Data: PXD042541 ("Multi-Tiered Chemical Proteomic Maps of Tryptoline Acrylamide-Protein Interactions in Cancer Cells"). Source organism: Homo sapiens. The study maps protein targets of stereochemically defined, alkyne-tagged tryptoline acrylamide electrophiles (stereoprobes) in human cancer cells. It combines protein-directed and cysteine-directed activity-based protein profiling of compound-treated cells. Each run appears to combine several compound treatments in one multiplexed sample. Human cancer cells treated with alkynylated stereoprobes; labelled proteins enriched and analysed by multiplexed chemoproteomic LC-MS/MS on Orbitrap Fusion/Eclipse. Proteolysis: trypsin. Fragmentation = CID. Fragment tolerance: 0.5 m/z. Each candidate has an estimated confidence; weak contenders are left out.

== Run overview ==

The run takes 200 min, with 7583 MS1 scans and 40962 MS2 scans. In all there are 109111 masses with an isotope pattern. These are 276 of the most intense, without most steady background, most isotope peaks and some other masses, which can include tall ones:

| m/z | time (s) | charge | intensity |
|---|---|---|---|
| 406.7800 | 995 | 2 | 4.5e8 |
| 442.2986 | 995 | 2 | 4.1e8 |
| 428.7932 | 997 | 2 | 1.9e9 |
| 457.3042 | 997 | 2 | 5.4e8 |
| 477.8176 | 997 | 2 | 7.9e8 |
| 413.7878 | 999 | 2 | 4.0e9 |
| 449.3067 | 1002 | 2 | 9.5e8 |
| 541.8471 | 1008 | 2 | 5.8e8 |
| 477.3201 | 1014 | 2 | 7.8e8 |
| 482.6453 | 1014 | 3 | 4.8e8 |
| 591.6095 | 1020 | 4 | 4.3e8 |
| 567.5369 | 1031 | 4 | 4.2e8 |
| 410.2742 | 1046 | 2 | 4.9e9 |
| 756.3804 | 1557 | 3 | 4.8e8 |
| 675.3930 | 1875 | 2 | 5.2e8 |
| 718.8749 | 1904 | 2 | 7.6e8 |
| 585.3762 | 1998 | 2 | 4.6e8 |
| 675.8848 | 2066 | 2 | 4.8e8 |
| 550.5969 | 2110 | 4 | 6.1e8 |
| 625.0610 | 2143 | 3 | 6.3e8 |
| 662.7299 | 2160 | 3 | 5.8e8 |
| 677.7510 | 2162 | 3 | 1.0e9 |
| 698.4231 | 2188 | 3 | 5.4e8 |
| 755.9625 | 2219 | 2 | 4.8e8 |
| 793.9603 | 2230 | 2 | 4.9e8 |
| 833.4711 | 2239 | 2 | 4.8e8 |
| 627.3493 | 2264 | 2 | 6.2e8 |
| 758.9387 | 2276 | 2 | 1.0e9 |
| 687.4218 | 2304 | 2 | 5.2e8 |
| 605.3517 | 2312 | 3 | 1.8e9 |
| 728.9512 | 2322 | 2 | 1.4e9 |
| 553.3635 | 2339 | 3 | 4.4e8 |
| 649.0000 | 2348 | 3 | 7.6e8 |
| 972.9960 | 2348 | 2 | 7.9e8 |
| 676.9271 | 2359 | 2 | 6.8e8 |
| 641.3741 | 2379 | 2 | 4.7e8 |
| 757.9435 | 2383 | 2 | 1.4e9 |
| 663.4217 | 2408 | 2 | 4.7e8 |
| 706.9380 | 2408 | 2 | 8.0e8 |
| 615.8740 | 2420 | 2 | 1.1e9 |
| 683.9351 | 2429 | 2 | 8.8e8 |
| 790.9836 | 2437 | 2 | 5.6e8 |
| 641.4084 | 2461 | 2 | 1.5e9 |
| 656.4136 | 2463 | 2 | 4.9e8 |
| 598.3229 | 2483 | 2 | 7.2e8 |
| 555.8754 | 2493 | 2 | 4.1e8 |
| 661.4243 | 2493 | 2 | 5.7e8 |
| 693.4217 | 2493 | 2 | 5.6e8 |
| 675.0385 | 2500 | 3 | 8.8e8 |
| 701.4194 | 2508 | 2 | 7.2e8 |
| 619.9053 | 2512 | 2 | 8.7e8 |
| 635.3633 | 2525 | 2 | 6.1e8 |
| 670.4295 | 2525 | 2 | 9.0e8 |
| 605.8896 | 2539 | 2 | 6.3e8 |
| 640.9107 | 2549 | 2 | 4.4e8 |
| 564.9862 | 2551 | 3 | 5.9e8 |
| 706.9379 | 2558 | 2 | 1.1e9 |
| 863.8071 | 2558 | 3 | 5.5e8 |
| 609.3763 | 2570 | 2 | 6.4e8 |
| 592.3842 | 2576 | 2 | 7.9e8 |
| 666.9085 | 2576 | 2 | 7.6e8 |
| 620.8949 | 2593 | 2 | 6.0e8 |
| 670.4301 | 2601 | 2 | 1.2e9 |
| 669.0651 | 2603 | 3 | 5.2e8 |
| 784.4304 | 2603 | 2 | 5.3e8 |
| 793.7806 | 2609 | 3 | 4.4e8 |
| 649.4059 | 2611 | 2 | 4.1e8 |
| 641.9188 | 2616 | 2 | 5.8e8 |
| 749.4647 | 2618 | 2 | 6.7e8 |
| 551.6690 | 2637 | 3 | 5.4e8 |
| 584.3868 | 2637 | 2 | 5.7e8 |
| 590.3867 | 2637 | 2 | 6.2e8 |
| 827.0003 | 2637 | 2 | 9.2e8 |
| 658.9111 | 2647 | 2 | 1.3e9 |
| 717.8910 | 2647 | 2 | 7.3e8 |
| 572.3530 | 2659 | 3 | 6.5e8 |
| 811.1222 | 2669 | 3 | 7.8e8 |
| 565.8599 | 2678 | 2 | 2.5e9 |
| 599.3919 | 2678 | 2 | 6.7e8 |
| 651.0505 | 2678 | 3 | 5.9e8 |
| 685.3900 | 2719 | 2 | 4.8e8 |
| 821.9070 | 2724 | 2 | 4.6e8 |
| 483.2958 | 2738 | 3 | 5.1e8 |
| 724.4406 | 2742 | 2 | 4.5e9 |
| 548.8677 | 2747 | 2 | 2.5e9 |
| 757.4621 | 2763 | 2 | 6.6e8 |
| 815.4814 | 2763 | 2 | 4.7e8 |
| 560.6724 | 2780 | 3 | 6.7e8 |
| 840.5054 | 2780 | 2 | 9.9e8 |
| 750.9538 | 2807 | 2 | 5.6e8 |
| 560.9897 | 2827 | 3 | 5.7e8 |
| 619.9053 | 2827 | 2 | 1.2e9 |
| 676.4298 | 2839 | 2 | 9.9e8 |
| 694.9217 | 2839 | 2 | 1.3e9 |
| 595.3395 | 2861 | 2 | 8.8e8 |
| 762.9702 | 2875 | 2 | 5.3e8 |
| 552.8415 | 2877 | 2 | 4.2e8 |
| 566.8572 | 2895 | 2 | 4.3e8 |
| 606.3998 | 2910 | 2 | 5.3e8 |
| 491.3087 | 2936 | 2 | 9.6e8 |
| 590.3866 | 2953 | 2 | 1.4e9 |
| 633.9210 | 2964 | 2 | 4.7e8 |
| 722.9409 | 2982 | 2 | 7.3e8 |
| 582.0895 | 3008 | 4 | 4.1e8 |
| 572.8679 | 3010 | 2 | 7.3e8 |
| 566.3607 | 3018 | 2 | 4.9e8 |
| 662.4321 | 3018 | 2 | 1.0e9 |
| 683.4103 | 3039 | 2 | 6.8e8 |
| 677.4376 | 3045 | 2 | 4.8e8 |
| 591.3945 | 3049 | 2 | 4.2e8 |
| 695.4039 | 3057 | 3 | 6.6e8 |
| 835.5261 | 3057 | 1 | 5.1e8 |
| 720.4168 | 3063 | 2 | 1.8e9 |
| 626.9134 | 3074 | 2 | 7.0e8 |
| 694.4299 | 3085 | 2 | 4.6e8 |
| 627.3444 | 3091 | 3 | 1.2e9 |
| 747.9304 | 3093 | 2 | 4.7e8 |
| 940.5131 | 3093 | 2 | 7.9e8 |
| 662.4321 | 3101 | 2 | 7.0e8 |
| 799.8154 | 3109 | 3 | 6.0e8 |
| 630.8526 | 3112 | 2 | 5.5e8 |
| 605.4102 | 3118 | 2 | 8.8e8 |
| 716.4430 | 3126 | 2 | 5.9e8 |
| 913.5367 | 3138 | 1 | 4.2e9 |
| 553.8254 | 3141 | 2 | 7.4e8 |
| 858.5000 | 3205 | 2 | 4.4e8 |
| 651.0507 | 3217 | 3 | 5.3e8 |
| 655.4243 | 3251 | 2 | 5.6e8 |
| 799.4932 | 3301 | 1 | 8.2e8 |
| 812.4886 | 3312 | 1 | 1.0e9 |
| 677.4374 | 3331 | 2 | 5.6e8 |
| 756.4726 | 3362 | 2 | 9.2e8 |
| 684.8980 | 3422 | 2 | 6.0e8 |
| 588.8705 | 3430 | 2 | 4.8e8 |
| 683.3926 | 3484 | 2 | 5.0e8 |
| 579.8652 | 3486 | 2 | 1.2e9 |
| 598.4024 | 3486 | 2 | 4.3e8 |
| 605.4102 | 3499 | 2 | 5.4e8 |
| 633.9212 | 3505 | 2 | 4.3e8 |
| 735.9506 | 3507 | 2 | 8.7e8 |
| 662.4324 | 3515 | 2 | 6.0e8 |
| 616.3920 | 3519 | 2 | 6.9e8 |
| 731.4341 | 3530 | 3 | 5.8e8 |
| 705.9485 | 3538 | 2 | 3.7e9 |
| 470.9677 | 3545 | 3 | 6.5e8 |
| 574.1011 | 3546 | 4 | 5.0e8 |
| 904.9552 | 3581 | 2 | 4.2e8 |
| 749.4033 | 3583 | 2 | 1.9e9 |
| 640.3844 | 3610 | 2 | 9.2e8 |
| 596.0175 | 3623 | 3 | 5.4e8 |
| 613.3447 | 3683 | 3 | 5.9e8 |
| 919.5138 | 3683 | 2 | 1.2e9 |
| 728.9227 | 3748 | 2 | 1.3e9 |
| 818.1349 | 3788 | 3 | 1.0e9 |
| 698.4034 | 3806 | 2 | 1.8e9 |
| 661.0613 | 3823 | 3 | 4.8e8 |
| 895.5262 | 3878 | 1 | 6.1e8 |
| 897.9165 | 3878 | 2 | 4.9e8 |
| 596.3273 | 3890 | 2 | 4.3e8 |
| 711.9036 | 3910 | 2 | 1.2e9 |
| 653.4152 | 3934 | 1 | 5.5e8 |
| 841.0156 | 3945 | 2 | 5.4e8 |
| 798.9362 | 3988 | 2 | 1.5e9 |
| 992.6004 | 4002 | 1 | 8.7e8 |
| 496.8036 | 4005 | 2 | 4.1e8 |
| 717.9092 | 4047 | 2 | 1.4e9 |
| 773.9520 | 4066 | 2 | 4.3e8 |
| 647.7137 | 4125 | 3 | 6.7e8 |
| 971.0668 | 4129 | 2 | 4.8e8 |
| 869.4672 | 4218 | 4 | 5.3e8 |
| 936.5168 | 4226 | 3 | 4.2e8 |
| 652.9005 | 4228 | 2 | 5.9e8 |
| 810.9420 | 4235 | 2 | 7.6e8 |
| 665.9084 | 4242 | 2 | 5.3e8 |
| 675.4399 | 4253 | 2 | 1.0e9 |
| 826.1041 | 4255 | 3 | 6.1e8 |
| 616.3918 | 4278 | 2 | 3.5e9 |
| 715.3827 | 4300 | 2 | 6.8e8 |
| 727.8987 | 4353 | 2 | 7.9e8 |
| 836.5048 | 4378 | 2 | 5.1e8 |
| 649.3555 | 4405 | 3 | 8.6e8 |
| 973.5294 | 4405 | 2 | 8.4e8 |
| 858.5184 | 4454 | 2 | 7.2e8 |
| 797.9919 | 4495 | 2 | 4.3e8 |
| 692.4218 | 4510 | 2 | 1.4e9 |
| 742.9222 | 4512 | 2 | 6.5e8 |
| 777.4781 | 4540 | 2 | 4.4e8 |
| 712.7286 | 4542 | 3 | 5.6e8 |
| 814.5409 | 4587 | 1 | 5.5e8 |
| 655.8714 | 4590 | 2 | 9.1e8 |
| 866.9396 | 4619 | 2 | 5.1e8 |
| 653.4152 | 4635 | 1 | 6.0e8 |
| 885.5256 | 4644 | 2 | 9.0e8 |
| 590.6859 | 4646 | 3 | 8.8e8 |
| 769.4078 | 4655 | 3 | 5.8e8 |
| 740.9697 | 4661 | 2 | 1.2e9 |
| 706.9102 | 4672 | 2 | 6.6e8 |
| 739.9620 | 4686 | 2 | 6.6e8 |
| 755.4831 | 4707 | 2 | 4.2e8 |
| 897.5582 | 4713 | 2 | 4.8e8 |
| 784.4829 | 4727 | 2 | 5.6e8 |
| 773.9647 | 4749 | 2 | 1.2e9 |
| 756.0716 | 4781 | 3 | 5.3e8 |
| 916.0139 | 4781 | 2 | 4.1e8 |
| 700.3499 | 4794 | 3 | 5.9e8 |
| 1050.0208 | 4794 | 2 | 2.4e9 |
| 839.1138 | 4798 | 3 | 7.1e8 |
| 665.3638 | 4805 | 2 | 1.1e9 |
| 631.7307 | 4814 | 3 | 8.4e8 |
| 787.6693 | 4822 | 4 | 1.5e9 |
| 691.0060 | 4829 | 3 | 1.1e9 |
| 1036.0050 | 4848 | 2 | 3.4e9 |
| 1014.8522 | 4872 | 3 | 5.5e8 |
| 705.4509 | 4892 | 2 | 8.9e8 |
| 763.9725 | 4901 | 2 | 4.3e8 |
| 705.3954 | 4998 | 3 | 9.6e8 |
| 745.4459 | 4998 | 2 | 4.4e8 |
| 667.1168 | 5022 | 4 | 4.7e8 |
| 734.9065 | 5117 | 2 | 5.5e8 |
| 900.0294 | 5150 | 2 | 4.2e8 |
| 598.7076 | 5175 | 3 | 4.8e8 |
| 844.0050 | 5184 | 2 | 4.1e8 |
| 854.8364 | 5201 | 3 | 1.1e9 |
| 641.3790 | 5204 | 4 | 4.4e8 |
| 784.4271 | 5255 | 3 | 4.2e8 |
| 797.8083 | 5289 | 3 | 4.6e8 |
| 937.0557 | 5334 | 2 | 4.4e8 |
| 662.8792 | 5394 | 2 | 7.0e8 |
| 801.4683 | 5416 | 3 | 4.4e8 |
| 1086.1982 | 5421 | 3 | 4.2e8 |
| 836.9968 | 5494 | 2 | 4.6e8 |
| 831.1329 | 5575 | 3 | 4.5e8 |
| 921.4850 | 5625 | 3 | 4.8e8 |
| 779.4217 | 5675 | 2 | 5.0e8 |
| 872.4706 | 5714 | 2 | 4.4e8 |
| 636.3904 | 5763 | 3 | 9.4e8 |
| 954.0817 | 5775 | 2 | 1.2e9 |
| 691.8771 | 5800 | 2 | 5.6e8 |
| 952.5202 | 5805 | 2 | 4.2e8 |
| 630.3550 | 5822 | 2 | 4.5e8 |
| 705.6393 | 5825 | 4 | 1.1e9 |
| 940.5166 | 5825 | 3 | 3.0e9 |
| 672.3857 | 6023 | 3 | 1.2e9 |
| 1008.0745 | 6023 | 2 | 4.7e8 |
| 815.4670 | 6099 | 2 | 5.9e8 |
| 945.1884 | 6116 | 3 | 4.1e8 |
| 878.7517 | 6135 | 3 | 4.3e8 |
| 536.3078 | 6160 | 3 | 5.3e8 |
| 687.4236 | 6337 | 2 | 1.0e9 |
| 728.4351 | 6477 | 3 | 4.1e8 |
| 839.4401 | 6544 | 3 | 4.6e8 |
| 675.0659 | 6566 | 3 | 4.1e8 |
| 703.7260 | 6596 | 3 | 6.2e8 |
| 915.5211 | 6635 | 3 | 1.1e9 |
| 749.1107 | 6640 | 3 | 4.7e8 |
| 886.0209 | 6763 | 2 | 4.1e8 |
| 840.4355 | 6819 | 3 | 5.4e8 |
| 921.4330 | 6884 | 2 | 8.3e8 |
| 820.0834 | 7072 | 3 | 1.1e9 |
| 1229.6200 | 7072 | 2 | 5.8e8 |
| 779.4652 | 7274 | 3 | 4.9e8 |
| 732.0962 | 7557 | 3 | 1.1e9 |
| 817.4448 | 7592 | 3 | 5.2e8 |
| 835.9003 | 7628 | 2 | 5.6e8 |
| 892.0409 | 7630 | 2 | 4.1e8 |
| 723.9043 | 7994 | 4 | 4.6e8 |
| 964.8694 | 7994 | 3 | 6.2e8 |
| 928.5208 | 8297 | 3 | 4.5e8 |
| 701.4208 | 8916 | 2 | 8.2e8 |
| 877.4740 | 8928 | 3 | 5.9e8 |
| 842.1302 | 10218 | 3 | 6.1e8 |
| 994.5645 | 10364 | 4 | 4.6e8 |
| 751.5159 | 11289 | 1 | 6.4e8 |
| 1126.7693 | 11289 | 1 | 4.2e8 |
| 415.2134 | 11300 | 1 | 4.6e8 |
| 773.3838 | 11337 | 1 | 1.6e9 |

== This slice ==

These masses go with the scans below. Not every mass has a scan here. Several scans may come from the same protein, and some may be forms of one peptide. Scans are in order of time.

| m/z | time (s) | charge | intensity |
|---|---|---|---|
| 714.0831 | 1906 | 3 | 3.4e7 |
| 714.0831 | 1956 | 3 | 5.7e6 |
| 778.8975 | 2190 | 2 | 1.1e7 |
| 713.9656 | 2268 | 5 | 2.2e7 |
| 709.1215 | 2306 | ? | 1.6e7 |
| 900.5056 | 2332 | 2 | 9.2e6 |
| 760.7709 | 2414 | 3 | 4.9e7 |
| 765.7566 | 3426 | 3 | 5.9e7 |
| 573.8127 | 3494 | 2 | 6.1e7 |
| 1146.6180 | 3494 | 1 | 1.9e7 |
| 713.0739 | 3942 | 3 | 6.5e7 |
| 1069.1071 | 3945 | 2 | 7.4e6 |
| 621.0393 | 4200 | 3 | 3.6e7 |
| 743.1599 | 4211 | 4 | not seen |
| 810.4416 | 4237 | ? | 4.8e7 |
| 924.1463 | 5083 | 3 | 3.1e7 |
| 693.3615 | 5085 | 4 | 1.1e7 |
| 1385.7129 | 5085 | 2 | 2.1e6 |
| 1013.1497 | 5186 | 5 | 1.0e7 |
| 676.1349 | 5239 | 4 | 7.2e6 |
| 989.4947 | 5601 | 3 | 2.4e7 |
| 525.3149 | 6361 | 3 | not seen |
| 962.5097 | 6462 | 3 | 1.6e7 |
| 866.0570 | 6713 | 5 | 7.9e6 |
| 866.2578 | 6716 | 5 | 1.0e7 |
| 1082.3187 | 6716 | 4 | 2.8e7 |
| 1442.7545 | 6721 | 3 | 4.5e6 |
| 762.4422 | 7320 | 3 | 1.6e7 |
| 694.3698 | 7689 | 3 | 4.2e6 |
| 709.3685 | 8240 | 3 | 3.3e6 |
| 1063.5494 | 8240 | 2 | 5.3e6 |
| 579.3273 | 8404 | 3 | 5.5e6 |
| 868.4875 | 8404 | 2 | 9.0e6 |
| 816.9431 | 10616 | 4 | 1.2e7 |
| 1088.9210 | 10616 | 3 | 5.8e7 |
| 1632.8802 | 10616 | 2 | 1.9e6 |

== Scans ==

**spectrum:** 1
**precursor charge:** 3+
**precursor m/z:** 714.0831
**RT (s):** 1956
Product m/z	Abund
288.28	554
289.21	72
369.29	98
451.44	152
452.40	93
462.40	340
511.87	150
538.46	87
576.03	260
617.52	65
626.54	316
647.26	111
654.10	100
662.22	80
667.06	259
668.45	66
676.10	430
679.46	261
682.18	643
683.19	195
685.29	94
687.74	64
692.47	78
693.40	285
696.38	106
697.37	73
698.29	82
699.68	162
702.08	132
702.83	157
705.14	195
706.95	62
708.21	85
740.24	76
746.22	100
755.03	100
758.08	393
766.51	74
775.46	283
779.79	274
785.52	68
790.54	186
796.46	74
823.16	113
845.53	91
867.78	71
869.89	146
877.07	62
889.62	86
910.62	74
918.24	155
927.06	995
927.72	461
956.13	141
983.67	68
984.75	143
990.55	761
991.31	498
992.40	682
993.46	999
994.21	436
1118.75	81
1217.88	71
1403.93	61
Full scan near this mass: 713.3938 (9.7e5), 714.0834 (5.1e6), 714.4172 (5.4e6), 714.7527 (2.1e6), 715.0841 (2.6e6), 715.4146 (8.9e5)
Peptide: [+304.2071]-K[+304.2071]GEVQTVASTQDLR (confidence 99%)
Protein: Zinc finger and BTB domain-containing protein 11 (ZBTB11, O95625)
What each peak is: 927.06 b12 2+, 990.55 y9, 288.28 y2, 676.10 b7 2+, 462.40 b3 2+, 626.54 b6 2+, 693.40 y13-H2O 2+, 576.03 b5 2+, 667.06 b7-H2O 2+, 790.54 y7, 918.24 b12-H2O 2+, 511.87 b4 2+, 869.89 b11 2+, 746.22 b9-H2O 2+, 755.03 b9 2+, 369.29 b1 2+, 889.62 y8, 708.21 parent-H2O 3+, 1118.75 y10, 766.51 a2, 796.46 b10-H2O 2+, 1217.88 y11, 983.67 b13 2+

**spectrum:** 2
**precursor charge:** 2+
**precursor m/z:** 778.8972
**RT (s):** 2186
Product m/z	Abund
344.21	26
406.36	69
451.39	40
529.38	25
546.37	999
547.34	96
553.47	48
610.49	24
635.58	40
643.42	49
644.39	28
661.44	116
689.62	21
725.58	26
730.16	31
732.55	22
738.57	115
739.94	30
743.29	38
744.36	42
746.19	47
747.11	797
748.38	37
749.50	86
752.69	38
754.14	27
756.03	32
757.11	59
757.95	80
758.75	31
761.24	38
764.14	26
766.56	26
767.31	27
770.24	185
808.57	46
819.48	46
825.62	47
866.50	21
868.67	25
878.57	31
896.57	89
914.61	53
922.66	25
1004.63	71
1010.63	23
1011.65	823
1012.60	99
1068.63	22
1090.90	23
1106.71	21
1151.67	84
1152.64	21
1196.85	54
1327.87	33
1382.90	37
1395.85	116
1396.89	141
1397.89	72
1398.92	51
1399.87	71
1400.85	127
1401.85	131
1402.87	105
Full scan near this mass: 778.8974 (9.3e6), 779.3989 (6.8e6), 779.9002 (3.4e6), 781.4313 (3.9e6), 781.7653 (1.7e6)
Peptide: [+304.2071]-TFGQSAN[+0.9840]GQWR (confidence 98%)
Protein: Sentrin-specific protease 1 (SENP1, Q9P0U3)
What each peak is: 546.37 y4, 1011.65 b7, 770.24 parent-H2O 2+, 661.44 y5, 738.57 b4, 1012.60 b7 isotope, 547.34 y4 isotope, 896.57 b6, 1151.67 y10, 1004.63 y9, 406.36 b1, 1196.85 b9, 643.42 y5-H2O, 553.47 b2, 825.62 b5, 819.48 y7, 808.57 b5-NH3, 1382.90 b10, 878.57 b6-H2O, 344.21 y2-NH3, 529.38 y4-NH3, 610.49 b3, 732.55 y6, 1068.63 b8, 1152.64 y10 isotope

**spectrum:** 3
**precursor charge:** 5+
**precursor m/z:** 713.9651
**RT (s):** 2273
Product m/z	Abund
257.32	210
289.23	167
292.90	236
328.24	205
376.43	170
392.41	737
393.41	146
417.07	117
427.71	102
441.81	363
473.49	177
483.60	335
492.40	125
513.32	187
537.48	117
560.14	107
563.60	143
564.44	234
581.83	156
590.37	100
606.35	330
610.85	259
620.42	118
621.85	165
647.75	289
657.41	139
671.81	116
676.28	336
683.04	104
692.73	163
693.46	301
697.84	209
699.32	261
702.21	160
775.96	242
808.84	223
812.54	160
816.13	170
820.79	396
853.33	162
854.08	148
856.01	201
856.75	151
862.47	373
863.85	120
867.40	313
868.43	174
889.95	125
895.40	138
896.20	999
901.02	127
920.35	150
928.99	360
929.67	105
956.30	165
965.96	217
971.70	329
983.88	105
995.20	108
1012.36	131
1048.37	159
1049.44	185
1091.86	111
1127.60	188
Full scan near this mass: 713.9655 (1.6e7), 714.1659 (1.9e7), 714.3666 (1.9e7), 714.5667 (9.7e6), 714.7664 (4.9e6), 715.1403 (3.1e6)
Peptide: [+304.2071]-AHAAQVTC[+57.0215]VAASPHK[+304.2071]DSVFLSC[+57.0215]SEDNR (confidence 99%)
Protein: Methylosome protein WDR77 (WDR77, Q9BQA1)
What each peak is: 392.41 b5 2+, 441.81 b6 2+, 867.40 y7, 292.90 b3 2+, 564.44 y9 2+, 257.32 b2 2+, 328.24 b4 2+, 513.32 b2, 868.43 y7 isotope, 376.43 b1, 289.23 y2, 621.85 b9 2+, 853.33 b14 2+, 1048.37 y15 2+, 657.41 b10 2+ or y11 2+, 492.40 b7 2+, 620.42 y5, 1091.86 y16 2+

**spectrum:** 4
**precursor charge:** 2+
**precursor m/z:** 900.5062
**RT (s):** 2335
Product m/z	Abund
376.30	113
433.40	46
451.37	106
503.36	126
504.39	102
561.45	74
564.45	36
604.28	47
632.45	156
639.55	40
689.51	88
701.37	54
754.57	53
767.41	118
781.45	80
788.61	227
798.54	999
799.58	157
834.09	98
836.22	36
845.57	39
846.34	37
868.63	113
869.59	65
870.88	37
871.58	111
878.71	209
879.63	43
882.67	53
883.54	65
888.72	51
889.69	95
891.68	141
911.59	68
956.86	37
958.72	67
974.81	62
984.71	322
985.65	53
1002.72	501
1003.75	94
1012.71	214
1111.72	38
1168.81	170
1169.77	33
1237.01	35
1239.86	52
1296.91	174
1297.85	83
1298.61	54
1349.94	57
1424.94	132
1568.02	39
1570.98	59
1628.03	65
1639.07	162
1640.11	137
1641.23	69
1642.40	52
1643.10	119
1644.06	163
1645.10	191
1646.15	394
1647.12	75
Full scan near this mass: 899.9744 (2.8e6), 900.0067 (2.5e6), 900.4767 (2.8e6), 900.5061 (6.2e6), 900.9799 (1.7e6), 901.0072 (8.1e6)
Peptide: [+304.2071]-AQGAGVTLPPTPSGSR (confidence 99%)
Protein: Pyridoxal-dependent decarboxylase domain-containing protein 1 (PDXDC1, Q6P996)
What each peak is: 798.54 y8, 1002.72 b8, 984.71 b8-H2O, 788.61 b6, 1012.71 y10, 1296.91 y14, 1168.81 y12, 799.58 y8 isotope, 632.45 b4, 891.68 parent-H2O 2+, 1424.94 y15, 503.36 y5, 376.30 b1, 871.58 b7-H2O, 504.39 b2, 889.69 b7, 1003.75 b8 isotope, 689.51 b5, 781.45 y8-NH3, 561.45 b3, 911.59 y9, 974.81 a8, 701.37 y7, 1239.86 y13, 604.28 y6, 1111.72 y11, 1169.77 y12 isotope

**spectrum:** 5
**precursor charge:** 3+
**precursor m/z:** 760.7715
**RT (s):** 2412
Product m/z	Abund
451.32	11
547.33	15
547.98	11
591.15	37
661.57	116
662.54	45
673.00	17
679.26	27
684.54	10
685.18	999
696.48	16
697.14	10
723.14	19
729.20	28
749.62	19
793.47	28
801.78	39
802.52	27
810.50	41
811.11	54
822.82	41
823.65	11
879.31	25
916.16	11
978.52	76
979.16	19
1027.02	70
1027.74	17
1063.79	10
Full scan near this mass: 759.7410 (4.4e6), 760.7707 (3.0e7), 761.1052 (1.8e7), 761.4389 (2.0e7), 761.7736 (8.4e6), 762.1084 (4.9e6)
Peptide: NNPPTLEGNYSK[+304.2071]PLK[+304.2071] (confidence 99%)
Protein: Serine/threonine-protein kinase 24 (STK24, Q9Y6E0)
What each peak is: 685.18 y13 3+, 661.57 y3, 978.52 y12 2+, 1027.02 y13 2+, 662.54 y3 isotope, 810.50 b12 2+, 822.82 y9 2+, 591.15 y5 2+, 879.31 y10 2+

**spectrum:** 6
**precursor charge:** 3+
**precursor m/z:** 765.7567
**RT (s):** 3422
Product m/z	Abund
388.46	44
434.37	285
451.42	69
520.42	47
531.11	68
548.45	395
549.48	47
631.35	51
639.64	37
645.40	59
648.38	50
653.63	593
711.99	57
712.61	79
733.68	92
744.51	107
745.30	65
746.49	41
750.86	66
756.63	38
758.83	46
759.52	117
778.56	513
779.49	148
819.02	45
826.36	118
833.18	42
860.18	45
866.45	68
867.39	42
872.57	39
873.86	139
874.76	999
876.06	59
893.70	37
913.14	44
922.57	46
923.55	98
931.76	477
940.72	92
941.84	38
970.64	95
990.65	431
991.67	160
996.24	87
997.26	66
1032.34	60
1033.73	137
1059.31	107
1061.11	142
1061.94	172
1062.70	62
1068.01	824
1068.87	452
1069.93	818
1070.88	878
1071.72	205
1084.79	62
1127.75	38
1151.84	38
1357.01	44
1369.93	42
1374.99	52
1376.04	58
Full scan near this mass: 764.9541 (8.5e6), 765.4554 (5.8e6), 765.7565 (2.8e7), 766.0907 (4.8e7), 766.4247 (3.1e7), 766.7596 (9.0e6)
Peptide: [+304.2071]-ENPPMK[+304.2071]PDFSQLQR (confidence 99%)
Protein: Histone chaperone ASF1B (ASF1B, Q9NVP2)
What each peak is: 874.76 y12 2+, 653.63 b6 2+, 778.56 y6, 931.76 y13 2+, 990.65 y8, 548.45 b2, 434.37 b1, 991.67 y8 isotope, 779.49 y6 isotope, 1061.11 b13 2+, 826.36 y11 2+, 759.52 b8 2+, 940.72 b11 2+, 645.40 b3, 711.99 y9 2+, 631.35 y5, 549.48 b2 isotope, 520.42 a2, 922.57 y13-H2O 2+, 833.18 b9 2+, 893.70 y7

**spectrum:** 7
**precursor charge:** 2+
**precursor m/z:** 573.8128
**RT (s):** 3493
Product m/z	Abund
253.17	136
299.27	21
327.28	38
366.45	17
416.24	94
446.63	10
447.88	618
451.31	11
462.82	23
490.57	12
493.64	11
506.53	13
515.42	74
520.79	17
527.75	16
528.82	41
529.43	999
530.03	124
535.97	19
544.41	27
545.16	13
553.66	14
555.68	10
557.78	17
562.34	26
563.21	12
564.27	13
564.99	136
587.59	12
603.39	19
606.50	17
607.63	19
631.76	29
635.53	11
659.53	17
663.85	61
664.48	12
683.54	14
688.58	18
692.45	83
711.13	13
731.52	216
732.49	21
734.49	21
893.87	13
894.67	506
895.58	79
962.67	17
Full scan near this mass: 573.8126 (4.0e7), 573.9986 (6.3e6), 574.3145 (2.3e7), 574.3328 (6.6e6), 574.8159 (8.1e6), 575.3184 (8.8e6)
Peptide: [+304.2071]-ANLQYYA (confidence 90%)
Protein: 26S proteasome regulatory subunit 6A (PSMC3, P17980)
What each peak is: 894.67 b5, 731.52 b4, 253.17 y2, 564.99 parent-H2O 2+, 416.24 y3, 895.58 b5 isotope, 544.41 y4, 732.49 b4 isotope

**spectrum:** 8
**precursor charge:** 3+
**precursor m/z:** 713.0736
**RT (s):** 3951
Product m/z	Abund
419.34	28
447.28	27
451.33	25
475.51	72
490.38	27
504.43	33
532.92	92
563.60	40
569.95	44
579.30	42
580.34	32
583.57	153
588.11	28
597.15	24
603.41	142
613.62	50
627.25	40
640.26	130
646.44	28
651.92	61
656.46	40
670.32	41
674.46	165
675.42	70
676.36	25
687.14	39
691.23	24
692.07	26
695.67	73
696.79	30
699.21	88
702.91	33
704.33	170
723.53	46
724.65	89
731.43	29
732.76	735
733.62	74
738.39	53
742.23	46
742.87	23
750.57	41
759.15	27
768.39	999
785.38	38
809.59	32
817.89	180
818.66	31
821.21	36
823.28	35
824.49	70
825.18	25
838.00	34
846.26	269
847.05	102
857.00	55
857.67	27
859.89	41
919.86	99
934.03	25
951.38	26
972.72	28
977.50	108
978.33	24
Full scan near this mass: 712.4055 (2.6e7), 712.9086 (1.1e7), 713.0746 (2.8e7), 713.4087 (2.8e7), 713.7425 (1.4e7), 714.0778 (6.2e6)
Peptide: LADFGVAGQLTDTQIK[+304.2071]R (confidence 99%)
Protein: Serine/threonine-protein kinase 24 (STK24, Q9Y6E0) (or a close relative)
What each peak is: 768.39 y11 2+, 732.76 y10 2+, 846.26 y13 2+, 817.89 y12 2+, 704.33 y9 2+, 674.46 b7, 583.57 y7 2+, 603.41 b6, 640.26 y8 2+, 977.50 y15 2+, 919.86 y14 2+, 532.92 y6 2+, 675.42 b7 isotope, 731.43 b8, 447.28 b4

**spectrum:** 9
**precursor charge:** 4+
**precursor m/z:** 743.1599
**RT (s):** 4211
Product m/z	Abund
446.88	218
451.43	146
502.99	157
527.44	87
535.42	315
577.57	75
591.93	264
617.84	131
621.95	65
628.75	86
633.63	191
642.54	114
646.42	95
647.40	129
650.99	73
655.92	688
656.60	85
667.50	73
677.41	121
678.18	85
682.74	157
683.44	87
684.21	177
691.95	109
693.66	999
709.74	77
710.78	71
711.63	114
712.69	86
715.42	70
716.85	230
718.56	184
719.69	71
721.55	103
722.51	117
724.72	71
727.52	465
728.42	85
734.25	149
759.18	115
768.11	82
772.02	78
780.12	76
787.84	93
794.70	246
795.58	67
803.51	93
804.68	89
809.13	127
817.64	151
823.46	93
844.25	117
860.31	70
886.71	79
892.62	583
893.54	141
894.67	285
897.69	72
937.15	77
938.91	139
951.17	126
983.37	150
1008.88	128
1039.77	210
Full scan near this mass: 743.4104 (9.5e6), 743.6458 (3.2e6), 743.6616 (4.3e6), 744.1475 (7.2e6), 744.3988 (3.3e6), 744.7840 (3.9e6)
Peptide: [+304.2071]-NLDAVHDITVAYPHNIPQSEK[+304.2071] (confidence 99%)
Protein: Lysocardiolipin acyltransferase 1 (LCLAT1, Q6UWP7)
What each peak is: 693.66 b16 3+, 655.92 b15 3+, 892.62 y5, 727.52 b11 2+, 535.42 b7 2+, 894.67 y13 2+, 591.93 b8 2+, 794.70 y11 2+, 1039.77 b16 2+, 817.64 b5, 983.37 b15 2+, 451.43 y1, 893.54 y5 isotope, 647.40 b3, 1008.88 y15 2+, 809.13 b12 2+, 951.17 y14 2+, 844.25 y12 2+, 759.18 y10 2+, 642.54 b9 2+, 691.95 b10 2+, 667.50 y3

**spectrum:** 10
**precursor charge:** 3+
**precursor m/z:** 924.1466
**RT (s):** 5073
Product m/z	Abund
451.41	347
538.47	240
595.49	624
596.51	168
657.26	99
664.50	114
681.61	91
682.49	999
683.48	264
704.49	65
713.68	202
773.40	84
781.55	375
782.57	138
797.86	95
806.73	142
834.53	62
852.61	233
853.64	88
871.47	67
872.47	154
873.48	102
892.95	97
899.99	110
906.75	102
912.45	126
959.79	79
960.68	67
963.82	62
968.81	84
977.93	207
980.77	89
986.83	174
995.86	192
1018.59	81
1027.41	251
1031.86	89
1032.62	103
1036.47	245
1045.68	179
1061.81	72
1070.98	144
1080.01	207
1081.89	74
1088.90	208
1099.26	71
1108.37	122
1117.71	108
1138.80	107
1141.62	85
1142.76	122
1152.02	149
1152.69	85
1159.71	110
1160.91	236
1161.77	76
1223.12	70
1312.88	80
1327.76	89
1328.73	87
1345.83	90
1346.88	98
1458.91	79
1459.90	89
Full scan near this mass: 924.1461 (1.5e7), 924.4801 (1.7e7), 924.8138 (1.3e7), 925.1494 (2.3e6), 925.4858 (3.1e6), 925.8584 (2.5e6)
Peptide: YEHDDIVSTVSVLSSGTQAVSGSK[+304.2071] (confidence 99%)
Protein: Methylosome protein WDR77 (WDR77, Q9BQA1)
What each peak is: 682.49 y4, 595.49 y3, 781.55 y5, 451.41 y1, 683.48 y4 isotope, 538.47 y2, 1160.91 b23 2+, 852.61 y6, 1088.90 b21 2+, 713.68 y12 2+, 995.86 b19 2+, 596.51 y3 isotope, 872.47 b7, 806.73 y14 2+, 782.57 y5 isotope, 664.50 y4-H2O or b12-H2O 2+, 1159.71 b10, 1138.80 y9, 906.75 y16 2+, 873.48 b7 isotope, 1345.83 b12, 1459.90 b13 isotope, 980.77 y7, 853.64 y6 isotope, 1141.62 b10-H2O, 773.40 b6, 1312.88 y11, 1458.91 b13, 1081.89 y8, 704.49 y12-H2O 2+, 834.53 y6-H2O

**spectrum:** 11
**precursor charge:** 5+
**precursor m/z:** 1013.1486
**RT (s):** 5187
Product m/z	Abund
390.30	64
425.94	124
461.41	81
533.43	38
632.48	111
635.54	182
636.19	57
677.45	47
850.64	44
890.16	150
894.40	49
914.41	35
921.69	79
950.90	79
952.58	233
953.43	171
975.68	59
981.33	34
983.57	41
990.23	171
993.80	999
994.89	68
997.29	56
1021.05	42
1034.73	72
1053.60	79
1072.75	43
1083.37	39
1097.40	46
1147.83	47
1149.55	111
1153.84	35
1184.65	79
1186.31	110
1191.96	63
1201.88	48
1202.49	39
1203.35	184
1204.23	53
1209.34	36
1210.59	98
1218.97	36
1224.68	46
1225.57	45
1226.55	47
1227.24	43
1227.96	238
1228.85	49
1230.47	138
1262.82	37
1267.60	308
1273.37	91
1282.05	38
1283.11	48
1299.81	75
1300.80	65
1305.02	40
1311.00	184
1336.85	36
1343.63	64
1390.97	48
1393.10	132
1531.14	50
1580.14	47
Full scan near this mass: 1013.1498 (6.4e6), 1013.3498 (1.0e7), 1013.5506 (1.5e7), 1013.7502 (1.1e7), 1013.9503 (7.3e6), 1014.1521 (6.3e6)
Peptide: [+304.2071]-GGNVFAALIQDQS[+79.9663]EEEEEEEK[+304.2071]HPPK[+304.2071]PAK[+304.2071]PEK[+304.2071] (confidence 75%)
Protein: ATP-binding cassette sub-family F member 1 (ABCF1, Q8NE71), if the peptide is right
What each peak is: 993.80 parent-H3PO4 5+, 952.58 y9 2+, 1311.00 y23-H3PO4 3+, 1230.47 b19 2+ or y21-H3PO4 3+, 425.94 b6 2+, 1149.55 y19-H3PO4 3+, 632.48 b4, 1273.37 y22-H3PO4 3+, 461.41 b7 2+, 921.69 b7, 1034.73 b8, 1531.14 b22-H3PO4 2+, 1390.97 b11, 1147.83 b9, 677.45 y3, 850.64 b6, 533.43 b3

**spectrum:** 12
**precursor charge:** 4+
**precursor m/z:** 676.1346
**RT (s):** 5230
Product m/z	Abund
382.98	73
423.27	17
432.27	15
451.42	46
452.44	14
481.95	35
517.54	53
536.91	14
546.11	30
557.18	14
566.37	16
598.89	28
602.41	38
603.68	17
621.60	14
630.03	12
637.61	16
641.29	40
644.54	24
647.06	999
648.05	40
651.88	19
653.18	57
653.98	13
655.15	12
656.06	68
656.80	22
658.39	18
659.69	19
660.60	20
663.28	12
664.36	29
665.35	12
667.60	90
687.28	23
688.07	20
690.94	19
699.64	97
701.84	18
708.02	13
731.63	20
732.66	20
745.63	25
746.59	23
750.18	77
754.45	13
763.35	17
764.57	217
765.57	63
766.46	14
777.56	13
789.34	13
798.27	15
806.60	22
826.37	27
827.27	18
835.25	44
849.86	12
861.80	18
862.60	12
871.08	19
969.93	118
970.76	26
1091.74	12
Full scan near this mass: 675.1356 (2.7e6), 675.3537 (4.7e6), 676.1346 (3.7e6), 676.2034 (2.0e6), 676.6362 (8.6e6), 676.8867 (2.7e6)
Peptide: HDDPALTLVAGLTSNK[+304.2071]PTDK[+304.2071] (confidence 99%)
Protein: Pyridoxal-dependent decarboxylase domain-containing protein 1 (PDXDC1, Q6P996)
What each peak is: 647.06 b16 3+, 764.57 y4, 969.93 b16 2+, 699.64 y7 2+, 667.60 y3, 382.98 y4 2+, 656.06 y6 2+, 765.57 y4 isotope, 653.18 b13 2+, 517.54 b10 2+, 451.42 y1, 835.25 y10 2+, 602.41 b12 2+, 481.95 b9 2+, 546.11 b11 2+, 806.60 y9 2+, 452.44 y1 isotope

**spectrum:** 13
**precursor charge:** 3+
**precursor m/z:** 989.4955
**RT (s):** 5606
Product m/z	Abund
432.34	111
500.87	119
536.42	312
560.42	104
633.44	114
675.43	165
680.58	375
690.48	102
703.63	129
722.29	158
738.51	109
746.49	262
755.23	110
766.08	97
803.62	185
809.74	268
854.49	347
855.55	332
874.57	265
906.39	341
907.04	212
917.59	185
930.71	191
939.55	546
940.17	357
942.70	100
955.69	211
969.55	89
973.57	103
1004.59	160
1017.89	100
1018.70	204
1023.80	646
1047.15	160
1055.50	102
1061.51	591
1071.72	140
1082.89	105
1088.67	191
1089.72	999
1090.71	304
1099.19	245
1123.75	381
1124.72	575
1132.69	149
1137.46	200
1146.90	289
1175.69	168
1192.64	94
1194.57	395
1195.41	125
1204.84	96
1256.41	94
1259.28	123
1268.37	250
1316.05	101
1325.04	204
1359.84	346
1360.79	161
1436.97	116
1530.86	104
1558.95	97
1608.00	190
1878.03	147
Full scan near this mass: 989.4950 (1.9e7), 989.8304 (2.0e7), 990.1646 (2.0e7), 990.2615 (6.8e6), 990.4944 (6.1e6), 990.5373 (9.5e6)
Peptide: [+304.2071]-WAAGLGGTAPSYGNPSSDVQADGALGSR (confidence 99%)
Protein: B-lymphocyte antigen CD19 (CD19, P15391)
What each peak is: 1089.72 b9, 939.55 y19 2+, 680.58 y14 2+, 940.17 b17 2+, 1359.84 y14, 1090.71 b9 isotope, 1146.90 b21 2+, 874.57 y9, 746.49 y8, 1268.37 b24 2+, 955.69 y10-H2O, 1018.70 b8, 1325.04 b25 2+, 930.71 y19-H2O 2+, 1088.67 y11, 1608.00 b14, 803.62 b5, 917.59 b7, 1175.69 y12, 675.43 y7, 1360.79 y14 isotope, 1047.15 b19 2+, 1878.03 y19, 1071.72 b9-H2O, 1259.28 b24-H2O 2+, 1436.97 b12, 633.44 b3, 432.34 y4, 1082.89 y23 2+, 1530.86 y16, 560.42 y6, 973.57 y10, 690.48 b4, 766.08 y16 2+

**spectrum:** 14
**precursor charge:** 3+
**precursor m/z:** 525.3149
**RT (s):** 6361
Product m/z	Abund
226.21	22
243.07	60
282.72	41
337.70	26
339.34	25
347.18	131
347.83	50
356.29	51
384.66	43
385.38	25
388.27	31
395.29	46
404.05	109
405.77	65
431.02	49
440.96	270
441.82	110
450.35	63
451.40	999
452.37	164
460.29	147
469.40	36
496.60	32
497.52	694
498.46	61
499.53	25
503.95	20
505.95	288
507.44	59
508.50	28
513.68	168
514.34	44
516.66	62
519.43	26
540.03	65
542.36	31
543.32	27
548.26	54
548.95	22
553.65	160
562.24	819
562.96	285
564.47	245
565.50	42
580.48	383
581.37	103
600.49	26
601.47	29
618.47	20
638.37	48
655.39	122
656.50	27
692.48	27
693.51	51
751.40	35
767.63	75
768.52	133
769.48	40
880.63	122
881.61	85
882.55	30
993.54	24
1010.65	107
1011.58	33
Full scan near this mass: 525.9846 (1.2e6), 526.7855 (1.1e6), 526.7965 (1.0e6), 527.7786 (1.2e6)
Peptide: [+304.2071]-YLWDQLK[+304.2071] (confidence 99%)
Protein: Isoform 2 of Uncharacterized protein KIAA1671 (KIAA1671, Q9BY89-2)
What each peak is: 451.40 y1, 562.24 b6 2+, 497.52 y5 2+, 505.95 b5 2+, 564.47 y2, 452.37 y1 isotope, 347.18 y3 2+, 1010.65 b5, 767.63 b3, 565.50 y2 isotope, 1011.58 b5 isotope, 692.48 y3

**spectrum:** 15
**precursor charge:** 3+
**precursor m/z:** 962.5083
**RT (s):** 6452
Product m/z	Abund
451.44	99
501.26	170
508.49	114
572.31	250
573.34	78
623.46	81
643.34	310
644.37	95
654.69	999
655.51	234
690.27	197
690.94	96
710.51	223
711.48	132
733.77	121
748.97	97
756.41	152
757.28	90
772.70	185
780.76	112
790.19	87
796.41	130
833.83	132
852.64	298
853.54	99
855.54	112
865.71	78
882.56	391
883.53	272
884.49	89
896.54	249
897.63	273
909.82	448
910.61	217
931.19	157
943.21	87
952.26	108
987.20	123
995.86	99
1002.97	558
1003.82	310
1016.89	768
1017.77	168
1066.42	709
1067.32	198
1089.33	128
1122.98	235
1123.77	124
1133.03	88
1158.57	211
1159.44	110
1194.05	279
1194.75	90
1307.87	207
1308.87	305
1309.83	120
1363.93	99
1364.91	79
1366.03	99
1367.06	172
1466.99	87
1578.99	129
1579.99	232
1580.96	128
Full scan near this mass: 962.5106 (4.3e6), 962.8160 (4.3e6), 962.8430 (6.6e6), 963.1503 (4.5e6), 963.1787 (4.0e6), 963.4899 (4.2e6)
Peptide: THSGLTDGIPLQSISAPGSGIWSDGK[+304.2071] (confidence 99%)
Protein: CCR4-NOT transcription complex subunit 1 (CNOT1, A5YKK6)
What each peak is: 654.69 b13 2+, 1066.42 y7, 1002.97 y17 2+, 882.56 b9, 897.63 y15 2+, 883.53 b9 isotope, 896.54 y5, 710.51 y4, 1307.87 y10 or b13, 1067.32 y7 isotope, 833.83 y14 2+, 711.48 y4 isotope, 1578.99 y13 or b16, 733.77 y12 2+, 508.49 y2, 995.86 b21 2+, 451.44 y1, 790.19 y13 2+ or b16 2+, 623.46 y3

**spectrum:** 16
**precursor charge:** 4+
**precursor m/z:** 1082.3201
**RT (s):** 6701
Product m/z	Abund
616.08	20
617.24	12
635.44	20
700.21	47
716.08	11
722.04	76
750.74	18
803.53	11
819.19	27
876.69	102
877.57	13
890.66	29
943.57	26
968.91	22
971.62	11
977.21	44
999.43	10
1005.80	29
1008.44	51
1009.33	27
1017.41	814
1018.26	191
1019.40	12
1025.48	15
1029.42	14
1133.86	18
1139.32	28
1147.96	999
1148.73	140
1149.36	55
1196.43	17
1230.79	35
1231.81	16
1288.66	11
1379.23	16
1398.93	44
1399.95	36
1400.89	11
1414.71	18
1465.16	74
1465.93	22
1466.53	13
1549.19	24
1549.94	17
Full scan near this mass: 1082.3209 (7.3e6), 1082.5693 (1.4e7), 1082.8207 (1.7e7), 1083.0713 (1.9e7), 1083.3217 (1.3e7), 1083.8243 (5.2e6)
Peptide: [+304.2071]-GTAAENK[+304.2071]ENLDPSNLMPPPNQTPAPDQPFALSTVR (confidence 90%)
Protein: Holocytochrome c-type synthase (HCCS, P53701)
What each peak is: 1147.96 b16 2+, 1017.41 y19 2+, 876.69 b11 2+, 1465.16 b22 2+, 700.21 y13 2+, 1398.93 y13, 1399.95 y13 isotope, 1230.79 y11, 890.66 y8, 1139.32 y21 2+, 819.19 b10 2+, 1549.19 b24 2+, 616.08 y11 2+, 1231.81 y11 isotope

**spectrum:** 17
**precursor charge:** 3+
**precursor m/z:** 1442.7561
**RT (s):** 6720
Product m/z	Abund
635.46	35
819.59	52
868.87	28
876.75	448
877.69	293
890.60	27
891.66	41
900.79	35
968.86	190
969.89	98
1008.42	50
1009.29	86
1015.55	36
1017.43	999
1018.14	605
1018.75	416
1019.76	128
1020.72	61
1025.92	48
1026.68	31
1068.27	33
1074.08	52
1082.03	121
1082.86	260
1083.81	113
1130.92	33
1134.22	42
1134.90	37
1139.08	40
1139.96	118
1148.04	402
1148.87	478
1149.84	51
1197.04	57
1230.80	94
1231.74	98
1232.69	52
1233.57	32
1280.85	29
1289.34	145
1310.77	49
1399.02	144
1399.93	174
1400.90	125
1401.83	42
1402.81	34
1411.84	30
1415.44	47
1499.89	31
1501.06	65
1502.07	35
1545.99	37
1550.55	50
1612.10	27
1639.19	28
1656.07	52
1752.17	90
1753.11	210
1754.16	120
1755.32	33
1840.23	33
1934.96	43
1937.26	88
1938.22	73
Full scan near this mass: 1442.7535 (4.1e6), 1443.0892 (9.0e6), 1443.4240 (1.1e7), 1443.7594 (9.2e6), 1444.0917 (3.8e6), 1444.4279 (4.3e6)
The same neutral mass as scan 16, at another charge and at about the same time. The peaks in common include that scan's b11 2+, b16 2+, y8, y11, y13 and y19 2+.
Peptide: [+304.2071]-GTAAENK[+304.2071]ENLDPSNLMPPPNQTPAPDQPFALSTVR (confidence 90%)
Protein: Holocytochrome c-type synthase (HCCS, P53701)
What each peak is: 1017.43 y19 2+, 876.75 b11 2+, 1018.75 y9, 1148.04 b16 2+, 1082.86 y20 2+, 968.86 y18 2+ or b13 2+, 1399.02 y13, 1019.76 y9 isotope, 1230.80 y11, 1752.17 b11, 1025.92 b14 2+, 1499.89 y14, 1280.85 b7, 890.60 y8

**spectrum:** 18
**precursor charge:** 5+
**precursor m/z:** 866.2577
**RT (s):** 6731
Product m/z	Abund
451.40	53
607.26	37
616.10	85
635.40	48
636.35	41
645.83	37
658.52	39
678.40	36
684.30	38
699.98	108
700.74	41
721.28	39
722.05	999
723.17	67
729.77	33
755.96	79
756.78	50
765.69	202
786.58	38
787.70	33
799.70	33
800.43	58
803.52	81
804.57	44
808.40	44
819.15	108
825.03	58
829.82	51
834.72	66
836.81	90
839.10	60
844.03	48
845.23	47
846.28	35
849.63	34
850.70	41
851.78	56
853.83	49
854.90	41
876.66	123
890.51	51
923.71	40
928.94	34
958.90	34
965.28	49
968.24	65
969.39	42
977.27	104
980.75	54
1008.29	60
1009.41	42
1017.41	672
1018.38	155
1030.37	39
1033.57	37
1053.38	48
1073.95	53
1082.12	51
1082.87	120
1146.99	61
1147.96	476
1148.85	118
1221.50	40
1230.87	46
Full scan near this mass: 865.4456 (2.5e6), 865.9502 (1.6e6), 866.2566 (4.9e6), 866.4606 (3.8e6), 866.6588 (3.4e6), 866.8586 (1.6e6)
Peptide: [+304.2071]-GTAAENK[+304.2071]ENLDPSNLMPPPNQTPAPDQPFALSTVR selected as M+1 (confidence 85%)
Protein: Holocytochrome c-type synthase (HCCS, P53701)
What each peak is: 1017.41 y19 2+, 1147.96 b16 2+, 876.66 b11 2+, 1082.87 y20 2+, 699.98 y13 2+, 819.15 b10 2+, 616.10 y11 2+, 890.51 y8

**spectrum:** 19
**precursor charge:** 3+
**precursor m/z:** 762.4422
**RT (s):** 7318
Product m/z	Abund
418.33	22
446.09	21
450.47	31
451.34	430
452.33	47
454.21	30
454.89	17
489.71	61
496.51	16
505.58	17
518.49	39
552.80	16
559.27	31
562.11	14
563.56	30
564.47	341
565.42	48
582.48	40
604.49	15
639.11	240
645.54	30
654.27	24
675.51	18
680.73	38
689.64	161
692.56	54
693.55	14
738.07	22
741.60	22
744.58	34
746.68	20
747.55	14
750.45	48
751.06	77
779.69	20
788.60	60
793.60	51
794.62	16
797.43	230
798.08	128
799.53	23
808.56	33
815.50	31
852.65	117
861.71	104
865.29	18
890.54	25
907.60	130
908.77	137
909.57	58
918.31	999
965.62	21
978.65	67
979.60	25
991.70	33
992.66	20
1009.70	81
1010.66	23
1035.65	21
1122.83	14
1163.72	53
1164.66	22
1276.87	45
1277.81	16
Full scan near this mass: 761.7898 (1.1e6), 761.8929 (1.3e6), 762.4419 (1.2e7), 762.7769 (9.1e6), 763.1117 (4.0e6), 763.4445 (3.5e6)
Peptide: [+304.2071]-LADFGVAGQLTDTQIK[+304.2071] (confidence 99%)
Protein: Serine/threonine-protein kinase 24 (STK24, Q9Y6E0) (or a close relative)
What each peak is: 918.31 b15 2+, 451.34 y1, 564.47 y2, 639.11 b10 2+, 797.43 b13 2+, 689.64 b11 2+, 908.77 y5, 907.60 b6, 852.65 b14-H2O 2+, 861.71 b14 2+, 1009.70 y6, 978.65 b7, 692.56 y3, 1163.72 b9, 793.60 y4, 565.42 y2 isotope, 452.33 y1 isotope, 1276.87 b10, 582.48 b9 2+, 518.49 b8 2+, 991.70 y6-H2O, 808.56 b5, 979.60 b7 isotope, 1010.66 y6 isotope, 1164.66 b9 isotope, 418.33 b1, 1035.65 b8, 1277.81 b10 isotope, 794.62 y4 isotope, 604.49 b3, 693.55 y3 isotope

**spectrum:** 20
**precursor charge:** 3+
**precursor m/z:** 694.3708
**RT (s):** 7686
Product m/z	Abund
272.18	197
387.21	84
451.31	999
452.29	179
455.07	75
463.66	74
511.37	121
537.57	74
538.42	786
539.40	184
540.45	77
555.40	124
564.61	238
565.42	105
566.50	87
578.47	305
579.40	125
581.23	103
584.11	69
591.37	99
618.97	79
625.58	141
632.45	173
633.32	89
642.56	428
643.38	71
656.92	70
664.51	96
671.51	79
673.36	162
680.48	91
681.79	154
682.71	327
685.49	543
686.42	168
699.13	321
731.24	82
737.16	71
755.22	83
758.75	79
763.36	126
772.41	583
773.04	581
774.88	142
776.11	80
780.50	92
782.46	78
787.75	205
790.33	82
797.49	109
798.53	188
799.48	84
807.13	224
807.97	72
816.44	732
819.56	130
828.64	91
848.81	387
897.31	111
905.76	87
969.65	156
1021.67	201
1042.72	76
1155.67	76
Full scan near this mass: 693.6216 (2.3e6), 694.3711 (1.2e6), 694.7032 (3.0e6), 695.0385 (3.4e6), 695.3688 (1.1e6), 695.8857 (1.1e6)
Peptide: [+304.2071]-EFDTN[+0.9840]GWQLFSK[+304.2071] (confidence 95%)
Protein: Sentrin-specific protease 1 (SENP1, Q9P0U3)
What each peak is: 451.31 y1, 538.42 y2, 772.41 b10 2+, 685.49 y3, 642.56 b8 2+, 699.13 b9 2+, 578.47 b7 2+, 807.13 b11-H2O 2+, 798.53 y4, 539.40 y2 isotope, 452.29 y1 isotope, 686.42 y3 isotope, 969.65 b6, 797.49 b4, 799.48 y4 isotope, 1155.67 b7

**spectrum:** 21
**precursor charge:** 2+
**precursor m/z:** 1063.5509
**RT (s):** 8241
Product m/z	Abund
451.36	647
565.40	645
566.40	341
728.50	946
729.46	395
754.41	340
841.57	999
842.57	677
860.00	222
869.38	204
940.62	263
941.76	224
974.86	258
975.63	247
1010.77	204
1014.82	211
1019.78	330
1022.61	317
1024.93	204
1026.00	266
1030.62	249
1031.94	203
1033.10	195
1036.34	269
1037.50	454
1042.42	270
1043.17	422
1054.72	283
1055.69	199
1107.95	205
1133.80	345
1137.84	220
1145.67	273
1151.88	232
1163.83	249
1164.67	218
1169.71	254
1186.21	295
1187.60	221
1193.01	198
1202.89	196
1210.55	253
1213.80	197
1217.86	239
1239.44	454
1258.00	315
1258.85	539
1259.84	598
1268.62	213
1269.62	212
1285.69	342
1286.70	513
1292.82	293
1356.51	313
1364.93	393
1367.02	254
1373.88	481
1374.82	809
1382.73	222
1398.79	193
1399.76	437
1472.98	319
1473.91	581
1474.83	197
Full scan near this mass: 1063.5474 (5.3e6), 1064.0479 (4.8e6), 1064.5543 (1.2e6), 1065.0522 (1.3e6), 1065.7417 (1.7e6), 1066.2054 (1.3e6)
Peptide: YEDFVVDGFNVLYNK[+304.2071] (confidence 99%)
Protein: Pyridoxal-dependent decarboxylase domain-containing protein 1 (PDXDC1, Q6P996)
What each peak is: 841.57 y4, 728.50 y3, 842.57 y4 isotope, 451.36 y1, 565.40 y2, 1258.85 y8, 1373.88 y9, 729.46 y3 isotope, 1285.69 b11, 1472.98 y10, 1054.72 y6, 940.62 y5, 860.00 y12 2+, 1268.62 b11-NH3, 1269.62 b11-NH3 isotope, 1055.69 y6 isotope, 1398.79 b12

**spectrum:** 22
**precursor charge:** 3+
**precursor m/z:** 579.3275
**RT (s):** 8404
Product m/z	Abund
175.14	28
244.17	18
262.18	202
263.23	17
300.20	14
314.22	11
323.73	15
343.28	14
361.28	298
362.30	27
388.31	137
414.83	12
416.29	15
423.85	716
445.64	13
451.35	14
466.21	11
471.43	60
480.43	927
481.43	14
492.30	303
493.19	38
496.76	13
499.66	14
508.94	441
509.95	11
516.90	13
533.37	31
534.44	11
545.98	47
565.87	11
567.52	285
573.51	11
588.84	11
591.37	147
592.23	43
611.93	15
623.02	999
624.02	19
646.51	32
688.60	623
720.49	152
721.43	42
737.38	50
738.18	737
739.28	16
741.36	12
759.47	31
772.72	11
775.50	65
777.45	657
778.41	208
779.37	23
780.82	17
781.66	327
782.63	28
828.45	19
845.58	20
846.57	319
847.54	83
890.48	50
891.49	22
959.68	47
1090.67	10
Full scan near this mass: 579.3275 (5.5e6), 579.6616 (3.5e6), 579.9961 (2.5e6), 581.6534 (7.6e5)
Peptide: [+304.2071]-EVLEALGEVMVSR (confidence 99%)
Protein: ATP-binding cassette sub-family F member 1 (ABCF1, Q8NE71)
What each peak is: 623.02 b9 2+, 480.43 b6 2+, 738.18 b11 2+, 423.85 b5 2+, 777.45 y7, 688.60 b10 2+, 508.94 b7 2+, 781.66 b12 2+, 846.57 b5, 492.30 y4, 361.28 y3, 778.41 y7 isotope, 262.18 y2, 720.49 y6, 591.37 y5, 388.31 b4 2+, 847.54 b5 isotope, 775.50 b4, 471.43 b6-H2O 2+, 890.48 y8, 545.98 y10 2+, 959.68 b6, 592.23 y5 isotope, 721.43 y6 isotope, 493.19 y4 isotope, 646.51 b3, 759.47 y7-H2O, 533.37 b2, 175.14 y1, 362.30 y3 isotope, 891.49 y8 isotope, 534.44 b2 isotope

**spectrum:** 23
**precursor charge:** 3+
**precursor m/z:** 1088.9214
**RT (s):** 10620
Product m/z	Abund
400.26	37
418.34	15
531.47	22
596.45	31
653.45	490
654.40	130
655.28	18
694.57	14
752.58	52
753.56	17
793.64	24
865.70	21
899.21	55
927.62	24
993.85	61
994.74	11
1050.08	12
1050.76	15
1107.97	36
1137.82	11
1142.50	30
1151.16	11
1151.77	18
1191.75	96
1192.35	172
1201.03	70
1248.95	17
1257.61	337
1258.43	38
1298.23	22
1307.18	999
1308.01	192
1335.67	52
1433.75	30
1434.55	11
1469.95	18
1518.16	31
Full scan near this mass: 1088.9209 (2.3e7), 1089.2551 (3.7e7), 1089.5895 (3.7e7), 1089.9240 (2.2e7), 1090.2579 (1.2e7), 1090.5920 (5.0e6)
Peptide: [+304.2071]-IIYVGSAESEEFDQILDSVLVGPVPAGR (confidence 90%)
Protein: Histone chaperone ASF1B (ASF1B, Q9NVP2)
What each peak is: 1307.18 b21 2+, 653.45 y7, 1257.61 b20 2+, 654.40 y7 isotope, 1191.75 b19-H2O 2+, 1201.03 b19 2+, 993.85 b15 2+, 752.58 y8, 400.26 y4, 1107.97 b17 2+, 596.45 y6, 793.64 b4, 531.47 b2, 865.70 y9, 753.56 y8 isotope, 694.57 b3, 1137.82 b8

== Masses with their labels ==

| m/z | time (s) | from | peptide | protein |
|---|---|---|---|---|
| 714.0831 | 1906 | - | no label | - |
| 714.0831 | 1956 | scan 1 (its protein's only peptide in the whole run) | [+304.2071]-K[+304.2071]GEVQTVASTQDLR | ZBTB11 (rests on one peptide) |
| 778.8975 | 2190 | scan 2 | [+304.2071]-TFGQSAN[+0.9840]GQWR | SENP1 |
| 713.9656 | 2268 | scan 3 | [+304.2071]-AHAAQVTC[+57.0215]VAASPHK[+304.2071]DSVFLSC[+57.0215]SEDNR | WDR77 |
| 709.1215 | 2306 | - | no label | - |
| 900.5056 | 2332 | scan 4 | [+304.2071]-AQGAGVTLPPTPSGSR | PDXDC1 |
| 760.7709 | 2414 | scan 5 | NNPPTLEGNYSK[+304.2071]PLK[+304.2071] | STK24 |
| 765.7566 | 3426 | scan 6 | [+304.2071]-ENPPMK[+304.2071]PDFSQLQR | ASF1B |
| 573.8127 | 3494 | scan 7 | [+304.2071]-ANLQYYA | PSMC3 |
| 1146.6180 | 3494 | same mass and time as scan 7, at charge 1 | [+304.2071]-ANLQYYA | PSMC3 |
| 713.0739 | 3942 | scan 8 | LADFGVAGQLTDTQIK[+304.2071]R | STK24 (or a close relative) |
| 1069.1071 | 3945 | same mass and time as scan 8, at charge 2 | LADFGVAGQLTDTQIK[+304.2071]R | STK24 (or a close relative) |
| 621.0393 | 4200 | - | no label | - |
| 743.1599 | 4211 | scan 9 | [+304.2071]-NLDAVHDITVAYPHNIPQSEK[+304.2071] | LCLAT1 |
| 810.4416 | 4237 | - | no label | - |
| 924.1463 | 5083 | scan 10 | YEHDDIVSTVSVLSSGTQAVSGSK[+304.2071] | WDR77 |
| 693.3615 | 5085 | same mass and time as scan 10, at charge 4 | YEHDDIVSTVSVLSSGTQAVSGSK[+304.2071] | WDR77 |
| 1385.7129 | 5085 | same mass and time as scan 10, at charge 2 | YEHDDIVSTVSVLSSGTQAVSGSK[+304.2071] | WDR77 |
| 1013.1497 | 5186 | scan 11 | [+304.2071]-GGNVFAALIQDQS[+79.9663]EEEEEEEK[+304.2071]HPPK[+304.2071]PAK[+304.2071]PEK[+304.2071] (uncertain) | ABCF1, if the peptide is right |
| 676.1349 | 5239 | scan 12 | HDDPALTLVAGLTSNK[+304.2071]PTDK[+304.2071] | PDXDC1 |
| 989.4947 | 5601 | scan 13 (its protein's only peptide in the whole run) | [+304.2071]-WAAGLGGTAPSYGNPSSDVQADGALGSR | CD19 (rests on one peptide) |
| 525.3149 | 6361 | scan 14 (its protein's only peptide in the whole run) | [+304.2071]-YLWDQLK[+304.2071] | Isoform 2 of Uncharacterized protein KIAA1671 (Q9BY89-2) (rests on one peptide) |
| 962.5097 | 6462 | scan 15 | THSGLTDGIPLQSISAPGSGIWSDGK[+304.2071] | CNOT1 |
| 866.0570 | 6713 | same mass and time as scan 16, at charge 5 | [+304.2071]-GTAAENK[+304.2071]ENLDPSNLMPPPNQTPAPDQPFALSTVR | HCCS |
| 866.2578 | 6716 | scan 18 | [+304.2071]-GTAAENK[+304.2071]ENLDPSNLMPPPNQTPAPDQPFALSTVR selected as M+1 | HCCS |
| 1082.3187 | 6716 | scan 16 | [+304.2071]-GTAAENK[+304.2071]ENLDPSNLMPPPNQTPAPDQPFALSTVR | HCCS |
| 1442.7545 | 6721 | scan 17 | [+304.2071]-GTAAENK[+304.2071]ENLDPSNLMPPPNQTPAPDQPFALSTVR | HCCS |
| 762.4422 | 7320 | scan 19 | [+304.2071]-LADFGVAGQLTDTQIK[+304.2071] | STK24 (or a close relative) |
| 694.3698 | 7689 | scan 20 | [+304.2071]-EFDTN[+0.9840]GWQLFSK[+304.2071] | SENP1 |
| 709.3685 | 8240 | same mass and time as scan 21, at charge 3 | YEDFVVDGFNVLYNK[+304.2071] | PDXDC1 |
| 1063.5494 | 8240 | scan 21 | YEDFVVDGFNVLYNK[+304.2071] | PDXDC1 |
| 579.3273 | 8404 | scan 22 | [+304.2071]-EVLEALGEVMVSR | ABCF1 |
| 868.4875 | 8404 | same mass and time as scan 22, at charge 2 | [+304.2071]-EVLEALGEVMVSR | ABCF1 |
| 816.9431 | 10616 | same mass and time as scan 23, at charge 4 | [+304.2071]-IIYVGSAESEEFDQILDSVLVGPVPAGR | ASF1B |
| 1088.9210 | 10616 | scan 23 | [+304.2071]-IIYVGSAESEEFDQILDSVLVGPVPAGR | ASF1B |
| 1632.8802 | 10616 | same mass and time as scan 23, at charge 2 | [+304.2071]-IIYVGSAESEEFDQILDSVLVGPVPAGR | ASF1B |

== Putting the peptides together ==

- Scans 2 and 20: 2 peptides of Sentrin-specific protease 1 (SENP1, Q9P0U3). These scans cover residues 89-99 and 578-589 of its 644 residues.
- Scans 3 and 10: 2 peptides of Methylosome protein WDR77 (WDR77, Q9BQA1). These scans cover residues 122-145 and 165-191 of its 342 residues.
- Scans 4, 12 and 21: 3 peptides of Pyridoxal-dependent decarboxylase domain-containing protein 1 (PDXDC1, Q6P996). These scans cover residues 158-172, 316-335 and 681-696 of its 788 residues.
- Scans 5, 8 and 19: 3 peptides of Serine/threonine-protein kinase 24 (STK24, Q9Y6E0). These scans cover residues 172-188 and 246-260 of its 443 residues. 2 of the peptides could also come from a close relative.
- Scans 6 and 23: 2 peptides of Histone chaperone ASF1B (ASF1B, Q9NVP2). These scans cover residues 42-69 and 124-137 of its 202 residues.